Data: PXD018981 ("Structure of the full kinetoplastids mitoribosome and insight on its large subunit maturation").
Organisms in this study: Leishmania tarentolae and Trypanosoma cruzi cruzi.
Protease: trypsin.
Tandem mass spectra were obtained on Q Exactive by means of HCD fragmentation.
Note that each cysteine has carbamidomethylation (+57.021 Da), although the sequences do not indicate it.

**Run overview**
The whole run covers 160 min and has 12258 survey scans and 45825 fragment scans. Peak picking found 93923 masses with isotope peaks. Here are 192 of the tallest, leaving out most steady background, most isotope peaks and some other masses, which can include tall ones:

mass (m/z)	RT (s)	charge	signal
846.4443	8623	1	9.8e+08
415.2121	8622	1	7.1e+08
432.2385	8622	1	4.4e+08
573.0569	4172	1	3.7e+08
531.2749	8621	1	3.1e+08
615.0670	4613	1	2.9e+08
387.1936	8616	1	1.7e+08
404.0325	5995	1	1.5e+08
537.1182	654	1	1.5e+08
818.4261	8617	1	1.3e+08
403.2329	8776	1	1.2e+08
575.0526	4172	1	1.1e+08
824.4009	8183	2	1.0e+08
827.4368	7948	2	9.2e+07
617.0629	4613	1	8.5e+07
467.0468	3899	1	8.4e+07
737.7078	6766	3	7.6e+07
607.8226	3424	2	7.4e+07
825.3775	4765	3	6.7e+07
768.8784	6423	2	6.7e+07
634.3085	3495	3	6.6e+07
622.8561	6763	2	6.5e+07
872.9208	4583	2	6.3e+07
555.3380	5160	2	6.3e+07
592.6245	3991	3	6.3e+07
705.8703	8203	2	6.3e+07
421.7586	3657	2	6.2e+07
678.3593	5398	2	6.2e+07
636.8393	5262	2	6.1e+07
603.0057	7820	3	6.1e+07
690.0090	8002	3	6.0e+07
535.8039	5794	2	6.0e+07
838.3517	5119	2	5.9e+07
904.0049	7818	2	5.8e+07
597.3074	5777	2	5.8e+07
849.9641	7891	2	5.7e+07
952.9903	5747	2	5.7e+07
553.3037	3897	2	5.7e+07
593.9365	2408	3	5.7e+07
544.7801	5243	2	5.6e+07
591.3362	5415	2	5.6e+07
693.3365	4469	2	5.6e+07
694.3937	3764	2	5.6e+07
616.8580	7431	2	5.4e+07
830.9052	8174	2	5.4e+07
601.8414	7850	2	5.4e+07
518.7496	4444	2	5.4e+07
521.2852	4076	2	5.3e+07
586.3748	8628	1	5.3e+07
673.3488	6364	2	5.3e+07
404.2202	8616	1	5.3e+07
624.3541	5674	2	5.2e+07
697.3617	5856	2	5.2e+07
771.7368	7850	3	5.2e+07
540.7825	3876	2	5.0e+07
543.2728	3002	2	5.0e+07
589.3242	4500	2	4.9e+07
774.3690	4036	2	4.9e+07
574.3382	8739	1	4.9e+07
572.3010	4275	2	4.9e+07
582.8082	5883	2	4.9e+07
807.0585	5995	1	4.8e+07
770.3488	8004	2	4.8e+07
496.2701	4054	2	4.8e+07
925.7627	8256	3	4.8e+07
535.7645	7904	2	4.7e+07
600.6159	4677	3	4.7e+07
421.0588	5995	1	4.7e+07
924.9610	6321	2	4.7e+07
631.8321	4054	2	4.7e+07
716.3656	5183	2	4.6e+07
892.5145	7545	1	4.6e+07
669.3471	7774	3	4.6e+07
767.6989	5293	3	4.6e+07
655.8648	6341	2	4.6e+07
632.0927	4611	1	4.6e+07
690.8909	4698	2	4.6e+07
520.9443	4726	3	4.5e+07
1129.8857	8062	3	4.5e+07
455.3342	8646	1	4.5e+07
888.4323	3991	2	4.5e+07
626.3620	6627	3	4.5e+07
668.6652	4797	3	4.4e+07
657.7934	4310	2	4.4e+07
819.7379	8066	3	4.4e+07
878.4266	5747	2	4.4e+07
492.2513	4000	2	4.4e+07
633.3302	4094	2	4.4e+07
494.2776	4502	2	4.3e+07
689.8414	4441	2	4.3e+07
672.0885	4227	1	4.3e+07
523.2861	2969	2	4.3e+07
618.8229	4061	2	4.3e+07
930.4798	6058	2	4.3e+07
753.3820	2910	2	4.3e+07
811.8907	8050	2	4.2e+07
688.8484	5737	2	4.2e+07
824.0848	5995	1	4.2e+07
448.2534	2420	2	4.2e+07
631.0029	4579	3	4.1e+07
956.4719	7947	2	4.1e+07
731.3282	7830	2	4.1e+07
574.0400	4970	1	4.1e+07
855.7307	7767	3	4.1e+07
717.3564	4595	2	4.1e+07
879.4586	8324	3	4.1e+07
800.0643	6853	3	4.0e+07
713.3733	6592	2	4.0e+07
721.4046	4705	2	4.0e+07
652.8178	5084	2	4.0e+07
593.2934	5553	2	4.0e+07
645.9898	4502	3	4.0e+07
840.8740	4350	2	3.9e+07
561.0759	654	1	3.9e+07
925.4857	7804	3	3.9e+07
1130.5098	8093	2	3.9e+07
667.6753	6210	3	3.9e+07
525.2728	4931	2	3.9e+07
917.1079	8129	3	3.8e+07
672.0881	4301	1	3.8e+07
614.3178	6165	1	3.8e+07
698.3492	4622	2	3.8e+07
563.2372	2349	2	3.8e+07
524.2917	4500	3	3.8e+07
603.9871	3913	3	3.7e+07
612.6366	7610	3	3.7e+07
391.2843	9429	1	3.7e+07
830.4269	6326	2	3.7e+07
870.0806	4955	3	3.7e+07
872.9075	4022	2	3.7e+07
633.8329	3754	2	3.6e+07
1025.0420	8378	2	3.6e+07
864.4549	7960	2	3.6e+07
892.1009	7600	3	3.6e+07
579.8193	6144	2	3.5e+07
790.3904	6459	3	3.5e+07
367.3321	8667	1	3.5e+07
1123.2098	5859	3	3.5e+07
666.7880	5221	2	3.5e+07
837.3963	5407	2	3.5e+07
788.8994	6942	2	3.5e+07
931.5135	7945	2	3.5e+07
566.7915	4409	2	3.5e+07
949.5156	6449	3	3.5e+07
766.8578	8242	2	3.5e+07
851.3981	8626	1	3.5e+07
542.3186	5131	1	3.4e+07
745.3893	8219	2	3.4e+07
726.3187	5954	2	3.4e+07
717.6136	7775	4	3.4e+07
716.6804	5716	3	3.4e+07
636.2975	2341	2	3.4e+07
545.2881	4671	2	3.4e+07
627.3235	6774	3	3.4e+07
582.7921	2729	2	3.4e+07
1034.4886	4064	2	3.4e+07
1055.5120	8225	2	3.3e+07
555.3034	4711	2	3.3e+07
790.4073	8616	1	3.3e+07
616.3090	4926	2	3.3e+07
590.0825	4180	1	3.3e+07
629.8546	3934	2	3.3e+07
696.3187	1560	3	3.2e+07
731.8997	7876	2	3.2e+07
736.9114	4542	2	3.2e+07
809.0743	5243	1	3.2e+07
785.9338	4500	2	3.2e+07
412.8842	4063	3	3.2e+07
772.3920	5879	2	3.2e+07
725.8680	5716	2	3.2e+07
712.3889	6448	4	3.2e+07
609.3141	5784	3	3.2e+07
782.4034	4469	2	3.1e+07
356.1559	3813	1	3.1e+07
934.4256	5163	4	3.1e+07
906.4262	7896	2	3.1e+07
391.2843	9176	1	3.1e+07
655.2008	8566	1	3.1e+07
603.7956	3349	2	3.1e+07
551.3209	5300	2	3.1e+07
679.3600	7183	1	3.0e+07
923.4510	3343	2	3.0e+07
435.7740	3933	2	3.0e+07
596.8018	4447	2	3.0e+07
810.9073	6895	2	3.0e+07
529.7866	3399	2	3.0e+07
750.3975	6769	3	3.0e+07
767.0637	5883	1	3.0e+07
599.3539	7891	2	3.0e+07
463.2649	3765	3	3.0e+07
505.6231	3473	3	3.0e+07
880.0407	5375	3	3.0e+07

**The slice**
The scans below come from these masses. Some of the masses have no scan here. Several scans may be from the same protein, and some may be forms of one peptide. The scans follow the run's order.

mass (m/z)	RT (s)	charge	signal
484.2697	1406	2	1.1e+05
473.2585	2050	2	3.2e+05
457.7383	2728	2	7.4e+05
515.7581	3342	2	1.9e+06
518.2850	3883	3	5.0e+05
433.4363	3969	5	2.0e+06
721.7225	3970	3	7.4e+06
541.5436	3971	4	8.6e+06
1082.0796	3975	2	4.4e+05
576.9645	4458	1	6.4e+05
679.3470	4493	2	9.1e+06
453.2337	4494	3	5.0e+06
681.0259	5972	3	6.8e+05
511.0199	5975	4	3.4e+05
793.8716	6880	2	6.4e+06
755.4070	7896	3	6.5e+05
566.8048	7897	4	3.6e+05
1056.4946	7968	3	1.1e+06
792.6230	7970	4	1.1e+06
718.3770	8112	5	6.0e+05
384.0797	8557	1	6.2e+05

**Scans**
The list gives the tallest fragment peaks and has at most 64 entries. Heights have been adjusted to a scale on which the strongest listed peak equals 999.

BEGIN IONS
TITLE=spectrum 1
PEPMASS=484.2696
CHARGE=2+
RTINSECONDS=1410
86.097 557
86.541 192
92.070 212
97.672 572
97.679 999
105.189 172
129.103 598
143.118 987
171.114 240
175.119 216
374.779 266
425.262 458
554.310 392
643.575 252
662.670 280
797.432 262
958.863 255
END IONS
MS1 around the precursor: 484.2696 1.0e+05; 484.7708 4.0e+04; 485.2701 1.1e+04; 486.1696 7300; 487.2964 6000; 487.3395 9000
Sequence: GLDKEHLR
Est. probability: 99%
Marked peaks: imm. L/I 86.097 | a(2) 143.118 | b(2) 171.114 | y(1) 175.119 | y(3) 425.262 | y(4) 554.310 | y(6) 797.432

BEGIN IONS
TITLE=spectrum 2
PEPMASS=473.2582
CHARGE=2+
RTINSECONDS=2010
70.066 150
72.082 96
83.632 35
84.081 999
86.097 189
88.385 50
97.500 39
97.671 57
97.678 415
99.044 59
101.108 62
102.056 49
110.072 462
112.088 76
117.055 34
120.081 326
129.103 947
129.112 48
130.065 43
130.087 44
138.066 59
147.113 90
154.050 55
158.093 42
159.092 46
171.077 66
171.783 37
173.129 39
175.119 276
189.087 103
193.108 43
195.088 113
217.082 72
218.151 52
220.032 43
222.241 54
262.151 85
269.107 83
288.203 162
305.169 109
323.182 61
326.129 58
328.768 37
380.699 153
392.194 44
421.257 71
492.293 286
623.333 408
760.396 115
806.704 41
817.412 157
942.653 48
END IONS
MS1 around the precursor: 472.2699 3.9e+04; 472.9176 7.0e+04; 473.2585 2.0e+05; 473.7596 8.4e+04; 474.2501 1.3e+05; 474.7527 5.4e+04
Sequence: KGHMAVFR
Est. probability: 99%
Marked peaks: imm. V 72.082 | imm. K-NH3 84.081 | a(1) 101.108 | imm. H 110.072 | imm. R-NH3 112.088 | imm. F 120.081 | imm. R 129.112 | y(1)-NH3 158.093 | y(1) 175.119 | b(3)-H2O 305.169 | b(3) 323.182 | int(GHM) 326.129 | y(6)++ 380.699 | y(3) 421.257 | y(4) 492.293 | y(5) 623.333 | y(6) 760.396 | y(7) 817.412

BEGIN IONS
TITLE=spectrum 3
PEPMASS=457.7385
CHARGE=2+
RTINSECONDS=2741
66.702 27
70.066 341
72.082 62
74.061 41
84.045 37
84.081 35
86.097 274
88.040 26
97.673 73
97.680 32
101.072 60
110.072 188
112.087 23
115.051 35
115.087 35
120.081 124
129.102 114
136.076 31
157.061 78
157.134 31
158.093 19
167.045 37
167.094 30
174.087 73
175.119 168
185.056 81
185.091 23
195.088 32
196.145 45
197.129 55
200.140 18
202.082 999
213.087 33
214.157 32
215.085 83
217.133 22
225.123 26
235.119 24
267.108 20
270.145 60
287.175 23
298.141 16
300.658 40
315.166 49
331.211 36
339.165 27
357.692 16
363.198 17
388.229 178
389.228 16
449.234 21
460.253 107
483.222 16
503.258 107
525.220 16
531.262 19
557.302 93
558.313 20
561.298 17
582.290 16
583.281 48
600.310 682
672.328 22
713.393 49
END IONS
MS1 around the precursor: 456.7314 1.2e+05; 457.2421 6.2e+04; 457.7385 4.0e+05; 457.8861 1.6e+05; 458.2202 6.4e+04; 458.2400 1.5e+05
Sequence: SNLPDVNR
Est. probability: 99%
Marked peaks: imm. P 70.066 | imm. V 72.082 | imm. L/I 86.097 | imm. D 88.040 | imm. R-NH3 112.087 | y(1)-NH3 158.093 | a(2) 174.087 | y(1) 175.119 | b(2)-NH3 185.056 | int(PD-CO) 185.091 | b(2) 202.082 | int(PD) 213.087 | a(3) 287.175 | b(3)-NH3 298.141 | y(5)++ 300.658 | b(3) 315.166 | y(3) 388.229 | y(4) 503.258 | y(5)-NH3 583.281 | y(5) 600.310 | y(6) 713.393

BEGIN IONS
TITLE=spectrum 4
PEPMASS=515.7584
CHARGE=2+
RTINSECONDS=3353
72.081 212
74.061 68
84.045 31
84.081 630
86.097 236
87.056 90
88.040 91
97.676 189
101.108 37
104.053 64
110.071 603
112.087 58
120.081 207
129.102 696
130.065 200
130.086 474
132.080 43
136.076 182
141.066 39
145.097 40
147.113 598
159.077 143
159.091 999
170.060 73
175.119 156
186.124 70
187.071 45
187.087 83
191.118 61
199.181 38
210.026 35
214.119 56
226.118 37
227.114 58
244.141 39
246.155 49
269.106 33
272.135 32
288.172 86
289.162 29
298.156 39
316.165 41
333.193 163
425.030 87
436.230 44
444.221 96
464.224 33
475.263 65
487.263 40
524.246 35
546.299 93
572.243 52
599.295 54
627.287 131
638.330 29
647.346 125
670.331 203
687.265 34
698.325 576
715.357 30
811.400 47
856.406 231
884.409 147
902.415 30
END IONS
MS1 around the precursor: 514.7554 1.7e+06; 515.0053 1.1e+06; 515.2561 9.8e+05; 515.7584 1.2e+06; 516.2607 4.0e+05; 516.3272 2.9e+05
Sequence: SRGYYAWK
Est. probability: 99%
Marked peaks: imm. K-NH3 84.081 | imm. K 101.108 | imm. R-NH3 112.087 | y(1)-H2O 129.102 | y(1)-NH3 130.086 | imm. Y 136.076 | y(1) 147.113 | imm. W 159.091 | b(2)-NH3 227.114 | b(2) 244.141 | y(2)-NH3 316.165 | y(2) 333.193 | a(4) 436.230 | b(4) 464.224 | a(5) 599.295 | b(5) 627.287 | a(6) 670.331 | b(6) 698.325 | a(7) 856.406 | b(7) 884.409
Further peaks fit a co-eluting peptide: DANRDDKNVLMHTASVNR (4+, m/z 514.75): y(1) 175.119 | b(2) 187.071 | y(2) 289.162 | y(4) 475.263 | y(5) 546.299 | b(5) 572.243 | y(6) 647.346 | b(6) 687.265

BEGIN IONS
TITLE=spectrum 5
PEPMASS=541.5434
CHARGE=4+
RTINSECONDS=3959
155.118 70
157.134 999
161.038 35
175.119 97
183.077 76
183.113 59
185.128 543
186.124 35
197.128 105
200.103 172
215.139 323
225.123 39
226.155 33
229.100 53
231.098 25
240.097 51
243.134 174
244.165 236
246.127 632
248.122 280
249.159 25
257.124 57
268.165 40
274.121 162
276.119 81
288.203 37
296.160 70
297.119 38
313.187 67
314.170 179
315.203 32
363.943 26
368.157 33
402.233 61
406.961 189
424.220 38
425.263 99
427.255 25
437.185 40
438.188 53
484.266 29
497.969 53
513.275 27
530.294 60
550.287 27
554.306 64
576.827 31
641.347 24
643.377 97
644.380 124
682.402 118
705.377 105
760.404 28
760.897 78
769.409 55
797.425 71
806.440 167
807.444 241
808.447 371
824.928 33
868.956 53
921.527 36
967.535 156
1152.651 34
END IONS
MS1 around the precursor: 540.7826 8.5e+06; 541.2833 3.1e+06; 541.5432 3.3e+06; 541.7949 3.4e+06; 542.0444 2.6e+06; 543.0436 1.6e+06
Against scan 1, this peptide measures about 1195.62 Da heavier. The peaks in common include that scan's y(1), y(3), y(4) and y(6).
Sequence: ALELAQQGAEGKGLDKEHLR
Est. probability: 99%
Marked peaks: a(2) 157.134 | y(1) 175.119 | b(2) 185.128 | int(QGA) 257.124 | y(2) 288.203 | b(3)-H2O 296.160 | int(LAQ) 313.187 | b(3) 314.170 | y(3) 425.263 | b(4) 427.255 | y(8)++ 484.266 | y(14)+++ 513.275 | y(4) 554.306 | y(10)++ 576.827 | y(11)++ 641.347 | y(5) 682.402 | y(13)++ 705.377 | y(14)-H2O++ 760.404 | y(14)-NH3++ 760.897 | y(14)++ 769.409 | y(6) 797.425 | y(15)-NH3++ 824.928 | y(16)++ 868.956 | y(8) 967.535 | y(10) 1152.651
Further peaks fit a co-eluting peptide: CLYLQSAPK (2+, m/z 540.28): y(2) 244.165 | b(2) 274.121 | y(3) 315.203 | y(4) 402.233 | b(3) 437.185 | y(5) 530.294 | y(6) 643.377 | y(7) 806.440

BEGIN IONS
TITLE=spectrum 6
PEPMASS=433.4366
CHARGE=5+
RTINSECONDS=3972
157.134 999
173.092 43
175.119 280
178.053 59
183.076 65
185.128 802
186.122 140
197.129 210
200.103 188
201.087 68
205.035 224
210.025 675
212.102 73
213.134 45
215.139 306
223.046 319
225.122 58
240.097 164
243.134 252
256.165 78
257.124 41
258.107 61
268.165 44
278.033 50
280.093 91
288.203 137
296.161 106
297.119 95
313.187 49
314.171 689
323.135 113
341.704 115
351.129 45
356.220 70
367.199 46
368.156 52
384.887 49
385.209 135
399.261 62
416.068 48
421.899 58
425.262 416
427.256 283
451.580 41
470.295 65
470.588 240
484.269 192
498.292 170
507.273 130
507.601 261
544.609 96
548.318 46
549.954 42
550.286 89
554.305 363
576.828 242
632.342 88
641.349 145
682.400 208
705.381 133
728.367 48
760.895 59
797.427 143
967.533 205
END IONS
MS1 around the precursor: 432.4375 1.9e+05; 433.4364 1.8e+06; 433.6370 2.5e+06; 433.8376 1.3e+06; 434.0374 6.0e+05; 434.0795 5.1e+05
Same neutral mass as scan 5, at another charge and at about the same time. Recurring here: that scan's y(4), y(5), y(6), y(8), y(8)++, y(10)++, y(11)++ and y(13)++.
Sequence: ALELAQQGAEGKGLDKEHLR
Est. probability: 99%
Marked peaks: a(2) 157.134 | int(AE-CO) 173.092 | y(1) 175.119 | int(AE-H2O) 183.076 | b(2) 185.128 | int(GK) 186.122 | int(AQ) 200.103 | int(AE) 201.087 | y(3)++ 213.134 | int(LE-CO) 215.139 | int(LE-H2O) 225.122 | int(GAE-H2O) 240.097 | int(LE) 243.134 | int(QQ) 257.124 | int(GAE) 258.107 | y(2) 288.203 | b(3)-H2O 296.161 | int(LAQ) 313.187 | b(3) 314.171 | y(5)++ 341.704 | int(LEL) 356.220 | y(10)+++ 384.887 | a(4) 399.261 | y(3) 425.262 | b(4) 427.256 | y(12)+++ 451.580 | a(5) 470.295 | y(13)+++ 470.588 | y(8)++ 484.269 | b(5) 498.292 | y(9)++ 548.318 | y(4) 554.305 | y(10)++ 576.828 | y(11)-H2O++ 632.342 | y(11)++ 641.349 | y(5) 682.400 | y(13)++ 705.381 | y(14)-NH3++ 760.895 | y(6) 797.427 | y(8) 967.533

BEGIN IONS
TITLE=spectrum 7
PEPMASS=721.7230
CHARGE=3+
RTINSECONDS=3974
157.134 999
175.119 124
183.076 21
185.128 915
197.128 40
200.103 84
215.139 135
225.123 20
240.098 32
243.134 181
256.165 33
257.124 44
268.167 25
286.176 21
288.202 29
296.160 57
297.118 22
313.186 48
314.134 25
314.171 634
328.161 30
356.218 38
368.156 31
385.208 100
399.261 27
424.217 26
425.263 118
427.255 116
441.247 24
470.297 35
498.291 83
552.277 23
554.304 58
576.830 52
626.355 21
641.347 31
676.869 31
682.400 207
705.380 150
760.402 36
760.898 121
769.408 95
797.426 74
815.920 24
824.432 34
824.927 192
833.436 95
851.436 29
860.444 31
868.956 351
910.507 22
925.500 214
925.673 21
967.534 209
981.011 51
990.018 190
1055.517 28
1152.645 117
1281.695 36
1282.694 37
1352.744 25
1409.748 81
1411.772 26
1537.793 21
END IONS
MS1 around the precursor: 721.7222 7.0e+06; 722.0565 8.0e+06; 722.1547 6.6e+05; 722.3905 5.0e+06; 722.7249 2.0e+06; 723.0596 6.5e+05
The same neutral mass as scan 6, in a different charge state and at about the same time. Recurring here: scan 6's y(3), y(4), y(5), y(6), y(8), y(10)++, y(11)++ and y(13)++.
Sequence: ALELAQQGAEGKGLDKEHLR
Est. probability: 99%
Marked peaks: a(2) 157.134 | y(1) 175.119 | b(2) 185.128 | int(AQ) 200.103 | int(LE-CO) 215.139 | int(LE-H2O) 225.123 | int(LE) 243.134 | int(QQ) 257.124 | a(3) 286.176 | y(2) 288.202 | b(3)-H2O 296.160 | int(LAQ) 313.186 | b(3) 314.171 | int(AQQ) 328.161 | int(LEL) 356.218 | a(4) 399.261 | y(3) 425.263 | b(4) 427.255 | int(LAQQ) 441.247 | a(5) 470.297 | b(5) 498.291 | y(4) 554.304 | y(10)++ 576.830 | b(6) 626.355 | y(11)++ 641.347 | y(12)++ 676.869 | y(5) 682.400 | y(13)++ 705.380 | y(14)-H2O++ 760.402 | y(14)-NH3++ 760.898 | y(14)++ 769.408 | y(6) 797.426 | y(15)-H2O++ 824.432 | y(15)-NH3++ 824.927 | y(15)++ 833.436 | y(16)-NH3++ 860.444 | y(16)++ 868.956 | y(7) 910.507 | y(17)++ 925.500 | y(8) 967.534 | y(18)-H2O++ 981.011 | y(18)++ 990.018 | y(10) 1152.645 | y(11) 1281.695 | y(11) M+1 1282.694 | y(12) 1352.744 | y(13) 1409.748 | y(14) 1537.793

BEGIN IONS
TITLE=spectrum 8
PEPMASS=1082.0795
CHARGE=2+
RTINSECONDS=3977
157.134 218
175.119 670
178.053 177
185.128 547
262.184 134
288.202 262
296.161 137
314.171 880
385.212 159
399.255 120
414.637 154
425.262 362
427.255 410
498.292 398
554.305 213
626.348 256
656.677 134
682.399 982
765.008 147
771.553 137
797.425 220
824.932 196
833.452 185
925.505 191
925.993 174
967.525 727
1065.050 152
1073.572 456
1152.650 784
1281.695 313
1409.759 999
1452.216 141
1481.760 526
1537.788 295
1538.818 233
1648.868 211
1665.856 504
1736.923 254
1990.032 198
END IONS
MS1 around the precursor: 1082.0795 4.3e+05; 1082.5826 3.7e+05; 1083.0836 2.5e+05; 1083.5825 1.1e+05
The same neutral mass as scan 5, in a different charge state and at about the same time. Shared peaks include scan 5's y(1), y(2), y(3), y(4), y(5), y(6), y(8) and y(10).
Sequence: ALELAQQGAEGKGLDKEHLR
Est. probability: 99%
Marked peaks: a(2) 157.134 | y(1) 175.119 | b(2) 185.128 | y(2) 288.202 | b(3)-H2O 296.161 | b(3) 314.171 | y(3) 425.262 | b(4) 427.255 | b(5) 498.292 | y(4) 554.305 | b(6) 626.348 | y(5) 682.399 | y(6) 797.425 | y(15)-NH3++ 824.932 | y(17)++ 925.505 | y(8) 967.525 | precursor-NH3++ 1073.572 | y(10) 1152.650 | y(11) 1281.695 | y(13) 1409.759 | b(15) 1481.760 | y(14) 1537.788 | y(15) 1665.856 | y(16) 1736.923

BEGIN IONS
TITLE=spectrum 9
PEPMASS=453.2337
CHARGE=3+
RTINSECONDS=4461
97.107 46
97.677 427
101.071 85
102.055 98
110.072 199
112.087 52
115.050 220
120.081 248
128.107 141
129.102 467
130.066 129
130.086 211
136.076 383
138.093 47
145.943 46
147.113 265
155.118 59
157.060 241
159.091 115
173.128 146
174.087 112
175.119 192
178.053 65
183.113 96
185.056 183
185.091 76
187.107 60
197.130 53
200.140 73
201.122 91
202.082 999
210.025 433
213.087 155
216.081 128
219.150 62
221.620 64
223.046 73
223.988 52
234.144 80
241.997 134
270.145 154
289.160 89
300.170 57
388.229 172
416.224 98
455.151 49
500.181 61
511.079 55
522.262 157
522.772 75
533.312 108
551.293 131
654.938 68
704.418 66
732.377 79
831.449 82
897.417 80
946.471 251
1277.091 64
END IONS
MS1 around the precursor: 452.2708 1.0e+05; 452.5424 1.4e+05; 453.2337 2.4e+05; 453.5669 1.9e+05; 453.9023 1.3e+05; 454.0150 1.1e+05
Against scan 3, this peptide measures about 443.22 Da heavier. Shared peaks include scan 3's b(2). Moved by the same mass, divided by the ion's charge: scan 3's y(3) to 831.449 (y(6) here), y(4) to 946.471 (y(7) here), y(5)++ to 522.262 (y(8)++ here).
Sequence: SNLPDVNRWEK
Est. probability: 99%
Marked peaks: imm. E 102.055 | imm. R-NH3 112.087 | y(1)-H2O 129.102 | y(2)-NH3++ 130.066 | y(1)-NH3 130.086 | y(1) 147.113 | imm. W 159.091 | a(2) 174.087 | b(2)-NH3 185.056 | b(2) 202.082 | y(6)++ 416.224 | y(8)++ 522.262 | y(5) 732.377 | y(6) 831.449 | y(7) 946.471

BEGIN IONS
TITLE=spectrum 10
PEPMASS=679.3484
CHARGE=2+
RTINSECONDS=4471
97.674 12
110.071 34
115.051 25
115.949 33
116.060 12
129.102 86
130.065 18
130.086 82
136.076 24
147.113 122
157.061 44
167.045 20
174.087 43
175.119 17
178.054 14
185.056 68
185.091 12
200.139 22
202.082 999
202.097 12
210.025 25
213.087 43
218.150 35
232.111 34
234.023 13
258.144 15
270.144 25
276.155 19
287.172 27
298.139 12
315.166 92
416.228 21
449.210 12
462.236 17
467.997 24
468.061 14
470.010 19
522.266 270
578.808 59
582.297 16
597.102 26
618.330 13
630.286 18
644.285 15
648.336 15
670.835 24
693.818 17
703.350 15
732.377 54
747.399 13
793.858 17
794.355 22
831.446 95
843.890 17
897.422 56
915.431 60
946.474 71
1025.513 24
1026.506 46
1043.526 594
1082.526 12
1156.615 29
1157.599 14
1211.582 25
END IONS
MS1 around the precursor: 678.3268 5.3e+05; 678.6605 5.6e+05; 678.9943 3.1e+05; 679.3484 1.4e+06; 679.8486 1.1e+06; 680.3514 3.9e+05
The same neutral mass as scan 9, in a different charge state and at about the same time. Recurring here: that scan's b(2), y(1), y(5), y(6), y(6)++, y(7) and y(8)++.
Sequence: SNLPDVNRWEK
Est. probability: 99%
Marked peaks: y(1)-H2O 129.102 | y(1)-NH3 130.086 | y(1) 147.113 | a(2) 174.087 | b(2)-NH3 185.056 | int(PD-CO) 185.091 | b(2) 202.082 | int(PD) 213.087 | y(2)-H2O 258.144 | y(2) 276.155 | a(3) 287.172 | b(3)-NH3 298.139 | b(3) 315.166 | y(6)++ 416.228 | y(3) 462.236 | y(8)++ 522.266 | y(9)++ 578.808 | int(PDVNR) 582.297 | y(4) 618.330 | precursor-NH3++ 670.835 | y(5) 732.377 | y(6) 831.446 | y(7) 946.474 | y(8)-H2O 1025.513 | y(8)-NH3 1026.506 | y(8) 1043.526 | y(9) 1156.615 | b(10) 1211.582

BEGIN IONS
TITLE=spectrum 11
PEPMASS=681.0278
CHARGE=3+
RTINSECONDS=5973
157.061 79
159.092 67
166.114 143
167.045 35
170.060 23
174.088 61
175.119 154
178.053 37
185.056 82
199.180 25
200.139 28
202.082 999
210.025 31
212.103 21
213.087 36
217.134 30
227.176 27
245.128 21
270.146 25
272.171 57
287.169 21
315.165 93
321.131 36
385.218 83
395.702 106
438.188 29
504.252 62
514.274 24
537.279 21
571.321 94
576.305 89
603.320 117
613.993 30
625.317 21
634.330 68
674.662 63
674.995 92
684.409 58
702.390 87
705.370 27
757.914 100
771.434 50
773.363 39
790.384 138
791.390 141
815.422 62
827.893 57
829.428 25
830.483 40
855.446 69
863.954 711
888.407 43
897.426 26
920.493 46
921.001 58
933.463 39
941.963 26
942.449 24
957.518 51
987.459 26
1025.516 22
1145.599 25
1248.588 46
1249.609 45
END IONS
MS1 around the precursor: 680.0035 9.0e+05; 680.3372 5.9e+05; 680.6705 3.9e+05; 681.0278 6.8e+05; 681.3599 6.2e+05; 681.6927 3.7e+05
Against scan 10, this peptide measures about 683.38 Da heavier. Recurring here: scan 10's b(2) and b(3). Moved by the same mass, divided by the ion's charge: that scan's y(1) to 830.483 (y(7) here), y(3) to 1145.599 (y(9) here), y(6)++ to 757.914 (y(12)++ here), y(8)++ to 863.954 (y(14)++ here), y(9)++ to 920.493 (y(15)++ here).
Sequence: SNLPDVNRWEKVVNSQR
Est. probability: 99%
Marked peaks: imm. W 159.092 | a(2) 174.088 | y(1) 175.119 | b(2)-NH3 185.056 | b(2) 202.082 | int(PD) 213.087 | a(3) 287.169 | b(3) 315.165 | y(4) 504.252 | y(14)+++ 576.305 | y(5) 603.320 | y(6) 702.390 | y(12)++ 757.914 | y(13)++ 815.422 | y(7) 830.483 | y(14)-NH3++ 855.446 | y(14)++ 863.954 | y(15)++ 920.493 | y(15)++ M+1 921.001 | y(9) 1145.599

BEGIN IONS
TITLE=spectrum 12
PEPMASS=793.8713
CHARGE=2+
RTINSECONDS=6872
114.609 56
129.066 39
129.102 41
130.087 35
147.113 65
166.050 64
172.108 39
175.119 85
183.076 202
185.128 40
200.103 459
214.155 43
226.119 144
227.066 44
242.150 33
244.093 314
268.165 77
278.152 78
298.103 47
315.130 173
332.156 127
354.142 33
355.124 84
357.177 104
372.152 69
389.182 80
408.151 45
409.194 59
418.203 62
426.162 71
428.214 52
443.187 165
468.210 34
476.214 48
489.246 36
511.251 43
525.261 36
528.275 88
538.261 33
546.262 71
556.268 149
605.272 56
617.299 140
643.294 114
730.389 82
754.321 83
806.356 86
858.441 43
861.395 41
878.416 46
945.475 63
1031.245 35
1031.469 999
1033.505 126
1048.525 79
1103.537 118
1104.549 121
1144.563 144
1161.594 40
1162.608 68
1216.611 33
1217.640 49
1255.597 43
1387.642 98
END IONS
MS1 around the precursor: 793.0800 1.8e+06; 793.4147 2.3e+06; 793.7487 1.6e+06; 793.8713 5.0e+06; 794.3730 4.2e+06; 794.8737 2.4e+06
Sequence: AQDQLPQYSFMMK
Est. probability: 99%
Marked peaks: y(1)-H2O 129.102 | y(1)-NH3 130.087 | y(1) 147.113 | a(2) 172.108 | b(2)-NH3 183.076 | b(2) 200.103 | int(PQ) 226.119 | int(QD) 244.093 | y(2) 278.152 | b(3)-NH3 298.103 | b(3) 315.130 | int(DQL) 357.177 | int(QDQ) 372.152 | int(PQY) 389.182 | y(3) 409.194 | b(4)-NH3 426.162 | b(4) 443.187 | int(PQYS) 476.214 | a(5) 528.275 | b(5)-H2O 538.261 | b(5) 556.268 | y(5) 643.294 | int(PQYSFM) 754.321 | y(6) 806.356 | b(9) 1031.469 | y(9) 1144.563 | y(10)-NH3 1255.597 | y(11) 1387.642
Further peaks fit a co-eluting peptide: QIGAHGGADAVALIASSQIAQNER (3+, m/z 793.08): y(1) 175.119 | b(2) 242.150 | y(3) 418.203 | y(4) 546.262 | y(5) 617.299 | y(6) 730.389 | y(7) 858.441 | b(10) 878.416 | y(8) 945.475 | y(10) 1103.537 | b(13) 1161.594

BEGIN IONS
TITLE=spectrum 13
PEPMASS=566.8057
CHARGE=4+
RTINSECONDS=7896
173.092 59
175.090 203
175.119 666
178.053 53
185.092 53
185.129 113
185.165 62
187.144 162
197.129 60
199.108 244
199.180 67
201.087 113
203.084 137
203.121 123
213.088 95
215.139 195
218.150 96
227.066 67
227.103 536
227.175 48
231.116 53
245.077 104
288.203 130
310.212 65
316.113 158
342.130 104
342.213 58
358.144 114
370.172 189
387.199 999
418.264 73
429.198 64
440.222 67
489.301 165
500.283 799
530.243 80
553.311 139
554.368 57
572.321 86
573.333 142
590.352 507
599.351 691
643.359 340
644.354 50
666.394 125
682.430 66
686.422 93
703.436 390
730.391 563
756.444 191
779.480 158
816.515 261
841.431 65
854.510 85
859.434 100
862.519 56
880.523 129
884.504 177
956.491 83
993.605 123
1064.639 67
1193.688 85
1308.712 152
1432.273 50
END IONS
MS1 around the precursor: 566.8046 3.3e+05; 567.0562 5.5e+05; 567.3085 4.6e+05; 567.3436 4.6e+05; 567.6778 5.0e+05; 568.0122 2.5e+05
Sequence: KSSHLLLTLAEDPEMVLPDR
Est. probability: 99%
Marked peaks: int(AE-CO) 173.092 | y(1) 175.119 | int(DP-CO) 185.092 | int(LA) 185.129 | int(LT-CO) 187.144 | int(LT-H2O) 197.129 | b(2)-NH3 199.108 | int(LL-CO) 199.180 | int(AE) 201.087 | int(MV-CO) 203.121 | int(DP) 213.088 | int(LT) 215.139 | int(ED-H2O) 227.066 | int(PE) 227.103 | int(LL) 227.175 | int(MV) 231.116 | int(ED) 245.077 | int(VLP) 310.212 | int(AED) 316.113 | int(EDP) 342.130 | int(PEM) 358.144 | y(3)-NH3 370.172 | y(3) 387.199 | int(LAED) 429.198 | b(4) 440.222 | y(4) 500.283 | b(5) 553.311 | y(5) 599.351 | b(6) 666.394 | y(6) 730.391 | b(7) 779.480 | y(7)-H2O 841.431 | y(7) 859.434 | b(8)-H2O 862.519 | b(8) 880.523 | y(8) 956.491 | b(9) 993.605 | b(10) 1064.639 | b(11) 1193.688 | b(12) 1308.712
Further peaks fit a co-eluting peptide: AMVKAAALQLLTASLAK (3+, m/z 567.34): b(2) 203.084 | y(2) 218.150 | y(4) 418.264 | y(5) 489.301 | b(6) 572.321 | y(6) 590.352 | b(7) 643.359 | y(7) 703.436 | b(8) 756.444 | y(8) 816.515 | b(9) 884.504

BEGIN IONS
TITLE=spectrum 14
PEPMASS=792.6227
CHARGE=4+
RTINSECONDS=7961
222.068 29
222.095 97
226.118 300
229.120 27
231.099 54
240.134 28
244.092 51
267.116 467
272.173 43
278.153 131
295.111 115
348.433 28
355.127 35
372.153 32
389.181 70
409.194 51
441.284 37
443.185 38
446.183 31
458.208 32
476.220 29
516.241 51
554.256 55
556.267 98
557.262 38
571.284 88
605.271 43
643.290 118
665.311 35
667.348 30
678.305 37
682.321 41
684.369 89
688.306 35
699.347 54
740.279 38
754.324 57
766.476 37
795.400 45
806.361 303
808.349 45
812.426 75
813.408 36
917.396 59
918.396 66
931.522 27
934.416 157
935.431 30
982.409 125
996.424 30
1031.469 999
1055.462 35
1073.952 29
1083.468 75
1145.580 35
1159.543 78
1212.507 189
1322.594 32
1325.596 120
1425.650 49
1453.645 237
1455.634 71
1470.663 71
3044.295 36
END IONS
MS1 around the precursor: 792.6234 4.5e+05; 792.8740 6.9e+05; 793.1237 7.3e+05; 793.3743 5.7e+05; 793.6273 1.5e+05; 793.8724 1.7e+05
Compared with scan 12, this peptide measures about 1580.73 Da heavier. The peaks in common include scan 12's y(2), y(3), y(5) and y(6).
Sequence: MYCERLETELQKAQDQLPQYSFMMK
Est. probability: 99%
Marked peaks: int(PQ) 226.118 | int(ET) 231.099 | int(QD) 244.092 | a(2) 267.116 | y(2) 278.153 | b(2) 295.111 | int(QDQ) 372.153 | int(PQY) 389.181 | y(3) 409.194 | int(LQKA) 441.284 | int(AQDQ) 443.185 | int(CER) 446.183 | y(8)++ 516.241 | y(4) 556.267 | y(5) 643.290 | b(5) 740.279 | int(PQYSFM) 754.324 | y(6) 806.361 | y(7)-NH3 917.396 | y(7)-NH3 M+1 918.396 | y(7) 934.416 | b(7) 982.409 | y(8) 1031.469 | a(8) 1055.462 | b(8) 1083.468 | b(9) 1212.507 | b(10) 1325.596 | a(11) 1425.650 | b(11) 1453.645

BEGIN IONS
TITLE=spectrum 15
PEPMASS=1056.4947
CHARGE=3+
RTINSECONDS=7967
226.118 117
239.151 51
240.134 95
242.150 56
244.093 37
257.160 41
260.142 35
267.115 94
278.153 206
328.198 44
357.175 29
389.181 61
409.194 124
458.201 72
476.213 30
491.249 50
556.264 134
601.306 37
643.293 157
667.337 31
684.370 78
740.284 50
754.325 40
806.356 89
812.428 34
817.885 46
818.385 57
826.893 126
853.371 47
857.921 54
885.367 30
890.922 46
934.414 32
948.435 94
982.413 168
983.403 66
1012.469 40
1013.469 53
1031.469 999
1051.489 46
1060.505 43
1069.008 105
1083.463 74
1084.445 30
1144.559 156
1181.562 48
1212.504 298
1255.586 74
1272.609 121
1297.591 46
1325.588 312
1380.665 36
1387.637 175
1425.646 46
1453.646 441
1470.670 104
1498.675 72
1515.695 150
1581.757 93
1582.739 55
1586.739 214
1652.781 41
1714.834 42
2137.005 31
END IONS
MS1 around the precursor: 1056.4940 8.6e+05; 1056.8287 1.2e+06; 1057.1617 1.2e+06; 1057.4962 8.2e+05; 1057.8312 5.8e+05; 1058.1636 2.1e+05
Same neutral mass as scan 14, in a different charge state and at about the same time. Recurring here: that scan's b(11), y(2), y(3), y(4), y(5), y(6), y(7) and y(8).
Sequence: MYCERLETELQKAQDQLPQYSFMMK
Est. probability: 99%
Marked peaks: int(PQ) 226.118 | int(LQ) 242.150 | int(QD) 244.093 | int(QK) 257.160 | y(2)-H2O 260.142 | a(2) 267.115 | y(2) 278.153 | int(QKA) 328.198 | int(DQL) 357.175 | int(PQY) 389.181 | y(3) 409.194 | int(PQYS) 476.213 | y(4) 556.264 | y(5) 643.293 | b(5) 740.284 | int(PQYSFM) 754.325 | y(6) 806.356 | b(13)-H2O++ 817.885 | b(13)-NH3++ 818.385 | b(13)++ 826.893 | b(6) 853.371 | y(14)++ 857.921 | b(14)++ 890.922 | y(7) 934.414 | b(15)++ 948.435 | b(7) 982.413 | b(16)++ 1012.469 | y(8)-H2O 1013.469 | y(8) 1031.469 | b(17)-NH3++ 1060.505 | b(17)++ 1069.008 | b(8) 1083.463 | y(9) 1144.559 | b(19)++ 1181.562 | b(9) 1212.504 | y(10)-NH3 1255.586 | y(10) 1272.609 | b(21)-H2O++ 1297.591 | b(10) 1325.588 | y(11) 1387.637 | a(11) 1425.646 | b(11) 1453.646 | y(12)-NH3 1498.675 | y(12) 1515.695 | b(12) 1581.757 | y(13) 1586.739 | b(13) 1652.781 | y(14) 1714.834 | b(17) 2137.005

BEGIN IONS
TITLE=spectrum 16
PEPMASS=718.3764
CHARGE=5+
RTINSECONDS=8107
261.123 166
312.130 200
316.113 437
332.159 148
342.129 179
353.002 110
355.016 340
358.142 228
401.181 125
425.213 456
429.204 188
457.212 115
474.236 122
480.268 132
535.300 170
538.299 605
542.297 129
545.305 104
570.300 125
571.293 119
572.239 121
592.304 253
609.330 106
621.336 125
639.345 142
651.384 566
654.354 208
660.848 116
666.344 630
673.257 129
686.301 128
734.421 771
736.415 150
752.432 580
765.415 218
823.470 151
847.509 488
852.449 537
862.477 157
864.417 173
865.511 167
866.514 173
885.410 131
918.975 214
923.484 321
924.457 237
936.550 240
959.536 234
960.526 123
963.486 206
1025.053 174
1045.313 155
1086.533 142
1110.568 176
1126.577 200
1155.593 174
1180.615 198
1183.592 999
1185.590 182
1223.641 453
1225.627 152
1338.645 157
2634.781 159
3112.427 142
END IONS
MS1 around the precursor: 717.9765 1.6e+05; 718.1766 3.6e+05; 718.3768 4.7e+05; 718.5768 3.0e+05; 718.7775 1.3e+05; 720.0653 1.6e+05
Sequence: SSHLLLTLAEDPEMVLPDRTAIPYASVMTMKR isolated at M+2
Est. probability: 99%
Marked peaks: int(PY) 261.123 | b(3) 312.130 | int(AED) 316.113 | int(PYA) 332.159 | int(EDP) 342.129 | int(PEM) 358.142 | b(4) 425.213 | int(PEMV) 457.212 | y(4) 535.300 | b(5) 538.299 | y(14)+++ 542.297 | int(PEMVL) 570.300 | y(10)++ 592.304 | b(12)++ 639.345 | b(6) 651.384 | int(PDRTAI) 654.354 | y(5) 666.344 | b(7)-H2O 734.421 | b(7) 752.432 | y(6) 765.415 | b(8)-H2O 847.509 | y(7) 852.449 | b(8) 865.511 | b(8) M+1 866.514 | y(16)++ 918.975 | y(8) 923.484 | b(9) 936.550 | y(18)++ 1025.053 | y(9) 1086.533 | b(11) 1180.615 | y(10) 1183.592

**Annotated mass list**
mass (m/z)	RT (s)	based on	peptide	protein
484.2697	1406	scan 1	GLDKEHLR	Ribosomal protein L22p/L17e (A0A640KFR6)
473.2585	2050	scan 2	KGHMAVFR	Ribosomal protein L22p/L17e (A0A640KFR6)
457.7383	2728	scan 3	SNLPDVNR	Ribosomal protein L22p/L17e (A0A640KFR6)
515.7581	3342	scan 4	SRGYYAWK	Ribosomal protein L22p/L17e (A0A640KFR6)
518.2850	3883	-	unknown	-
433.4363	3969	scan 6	ALELAQQGAEGKGLDKEHLR	Ribosomal protein L22p/L17e (A0A640KFR6)
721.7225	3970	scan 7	ALELAQQGAEGKGLDKEHLR	Ribosomal protein L22p/L17e (A0A640KFR6)
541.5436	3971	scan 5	ALELAQQGAEGKGLDKEHLR	Ribosomal protein L22p/L17e (A0A640KFR6)
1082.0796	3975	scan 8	ALELAQQGAEGKGLDKEHLR	Ribosomal protein L22p/L17e (A0A640KFR6)
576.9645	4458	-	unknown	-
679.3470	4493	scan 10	SNLPDVNRWEK	Ribosomal protein L22p/L17e (A0A640KFR6)
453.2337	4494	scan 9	SNLPDVNRWEK	Ribosomal protein L22p/L17e (A0A640KFR6)
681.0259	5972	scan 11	SNLPDVNRWEKVVNSQR	Ribosomal protein L22p/L17e (A0A640KFR6)
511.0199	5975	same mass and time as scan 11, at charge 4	SNLPDVNRWEKVVNSQR	Ribosomal protein L22p/L17e (A0A640KFR6)
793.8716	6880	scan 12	AQDQLPQYSFMMK	Ribosomal protein L22p/L17e (A0A640KFR6)
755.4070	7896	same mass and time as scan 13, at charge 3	KSSHLLLTLAEDPEMVLPDR	Ribosomal protein L22p/L17e (A0A640KFR6)
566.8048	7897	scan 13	KSSHLLLTLAEDPEMVLPDR	Ribosomal protein L22p/L17e (A0A640KFR6)
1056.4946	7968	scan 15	MYCERLETELQKAQDQLPQYSFMMK	Ribosomal protein L22p/L17e (A0A640KFR6)
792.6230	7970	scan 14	MYCERLETELQKAQDQLPQYSFMMK	Ribosomal protein L22p/L17e (A0A640KFR6)
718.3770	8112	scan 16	SSHLLLTLAEDPEMVLPDRTAIPYASVMTMKR isolated at M+2	Ribosomal protein L22p/L17e (A0A640KFR6)
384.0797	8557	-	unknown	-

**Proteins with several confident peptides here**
- Scans 1, 2, 3, 4, 5, 6, 7, 8, 9, 10, 11, 12, 13, 14, 15 and 16: 11 peptides of Ribosomal protein L22p/L17e (LtaPh_2208300, A0A640KFR6). These scans cover residues 75-91, 113-137, 171-198, 217-224 and 227-259 of its 279 residues.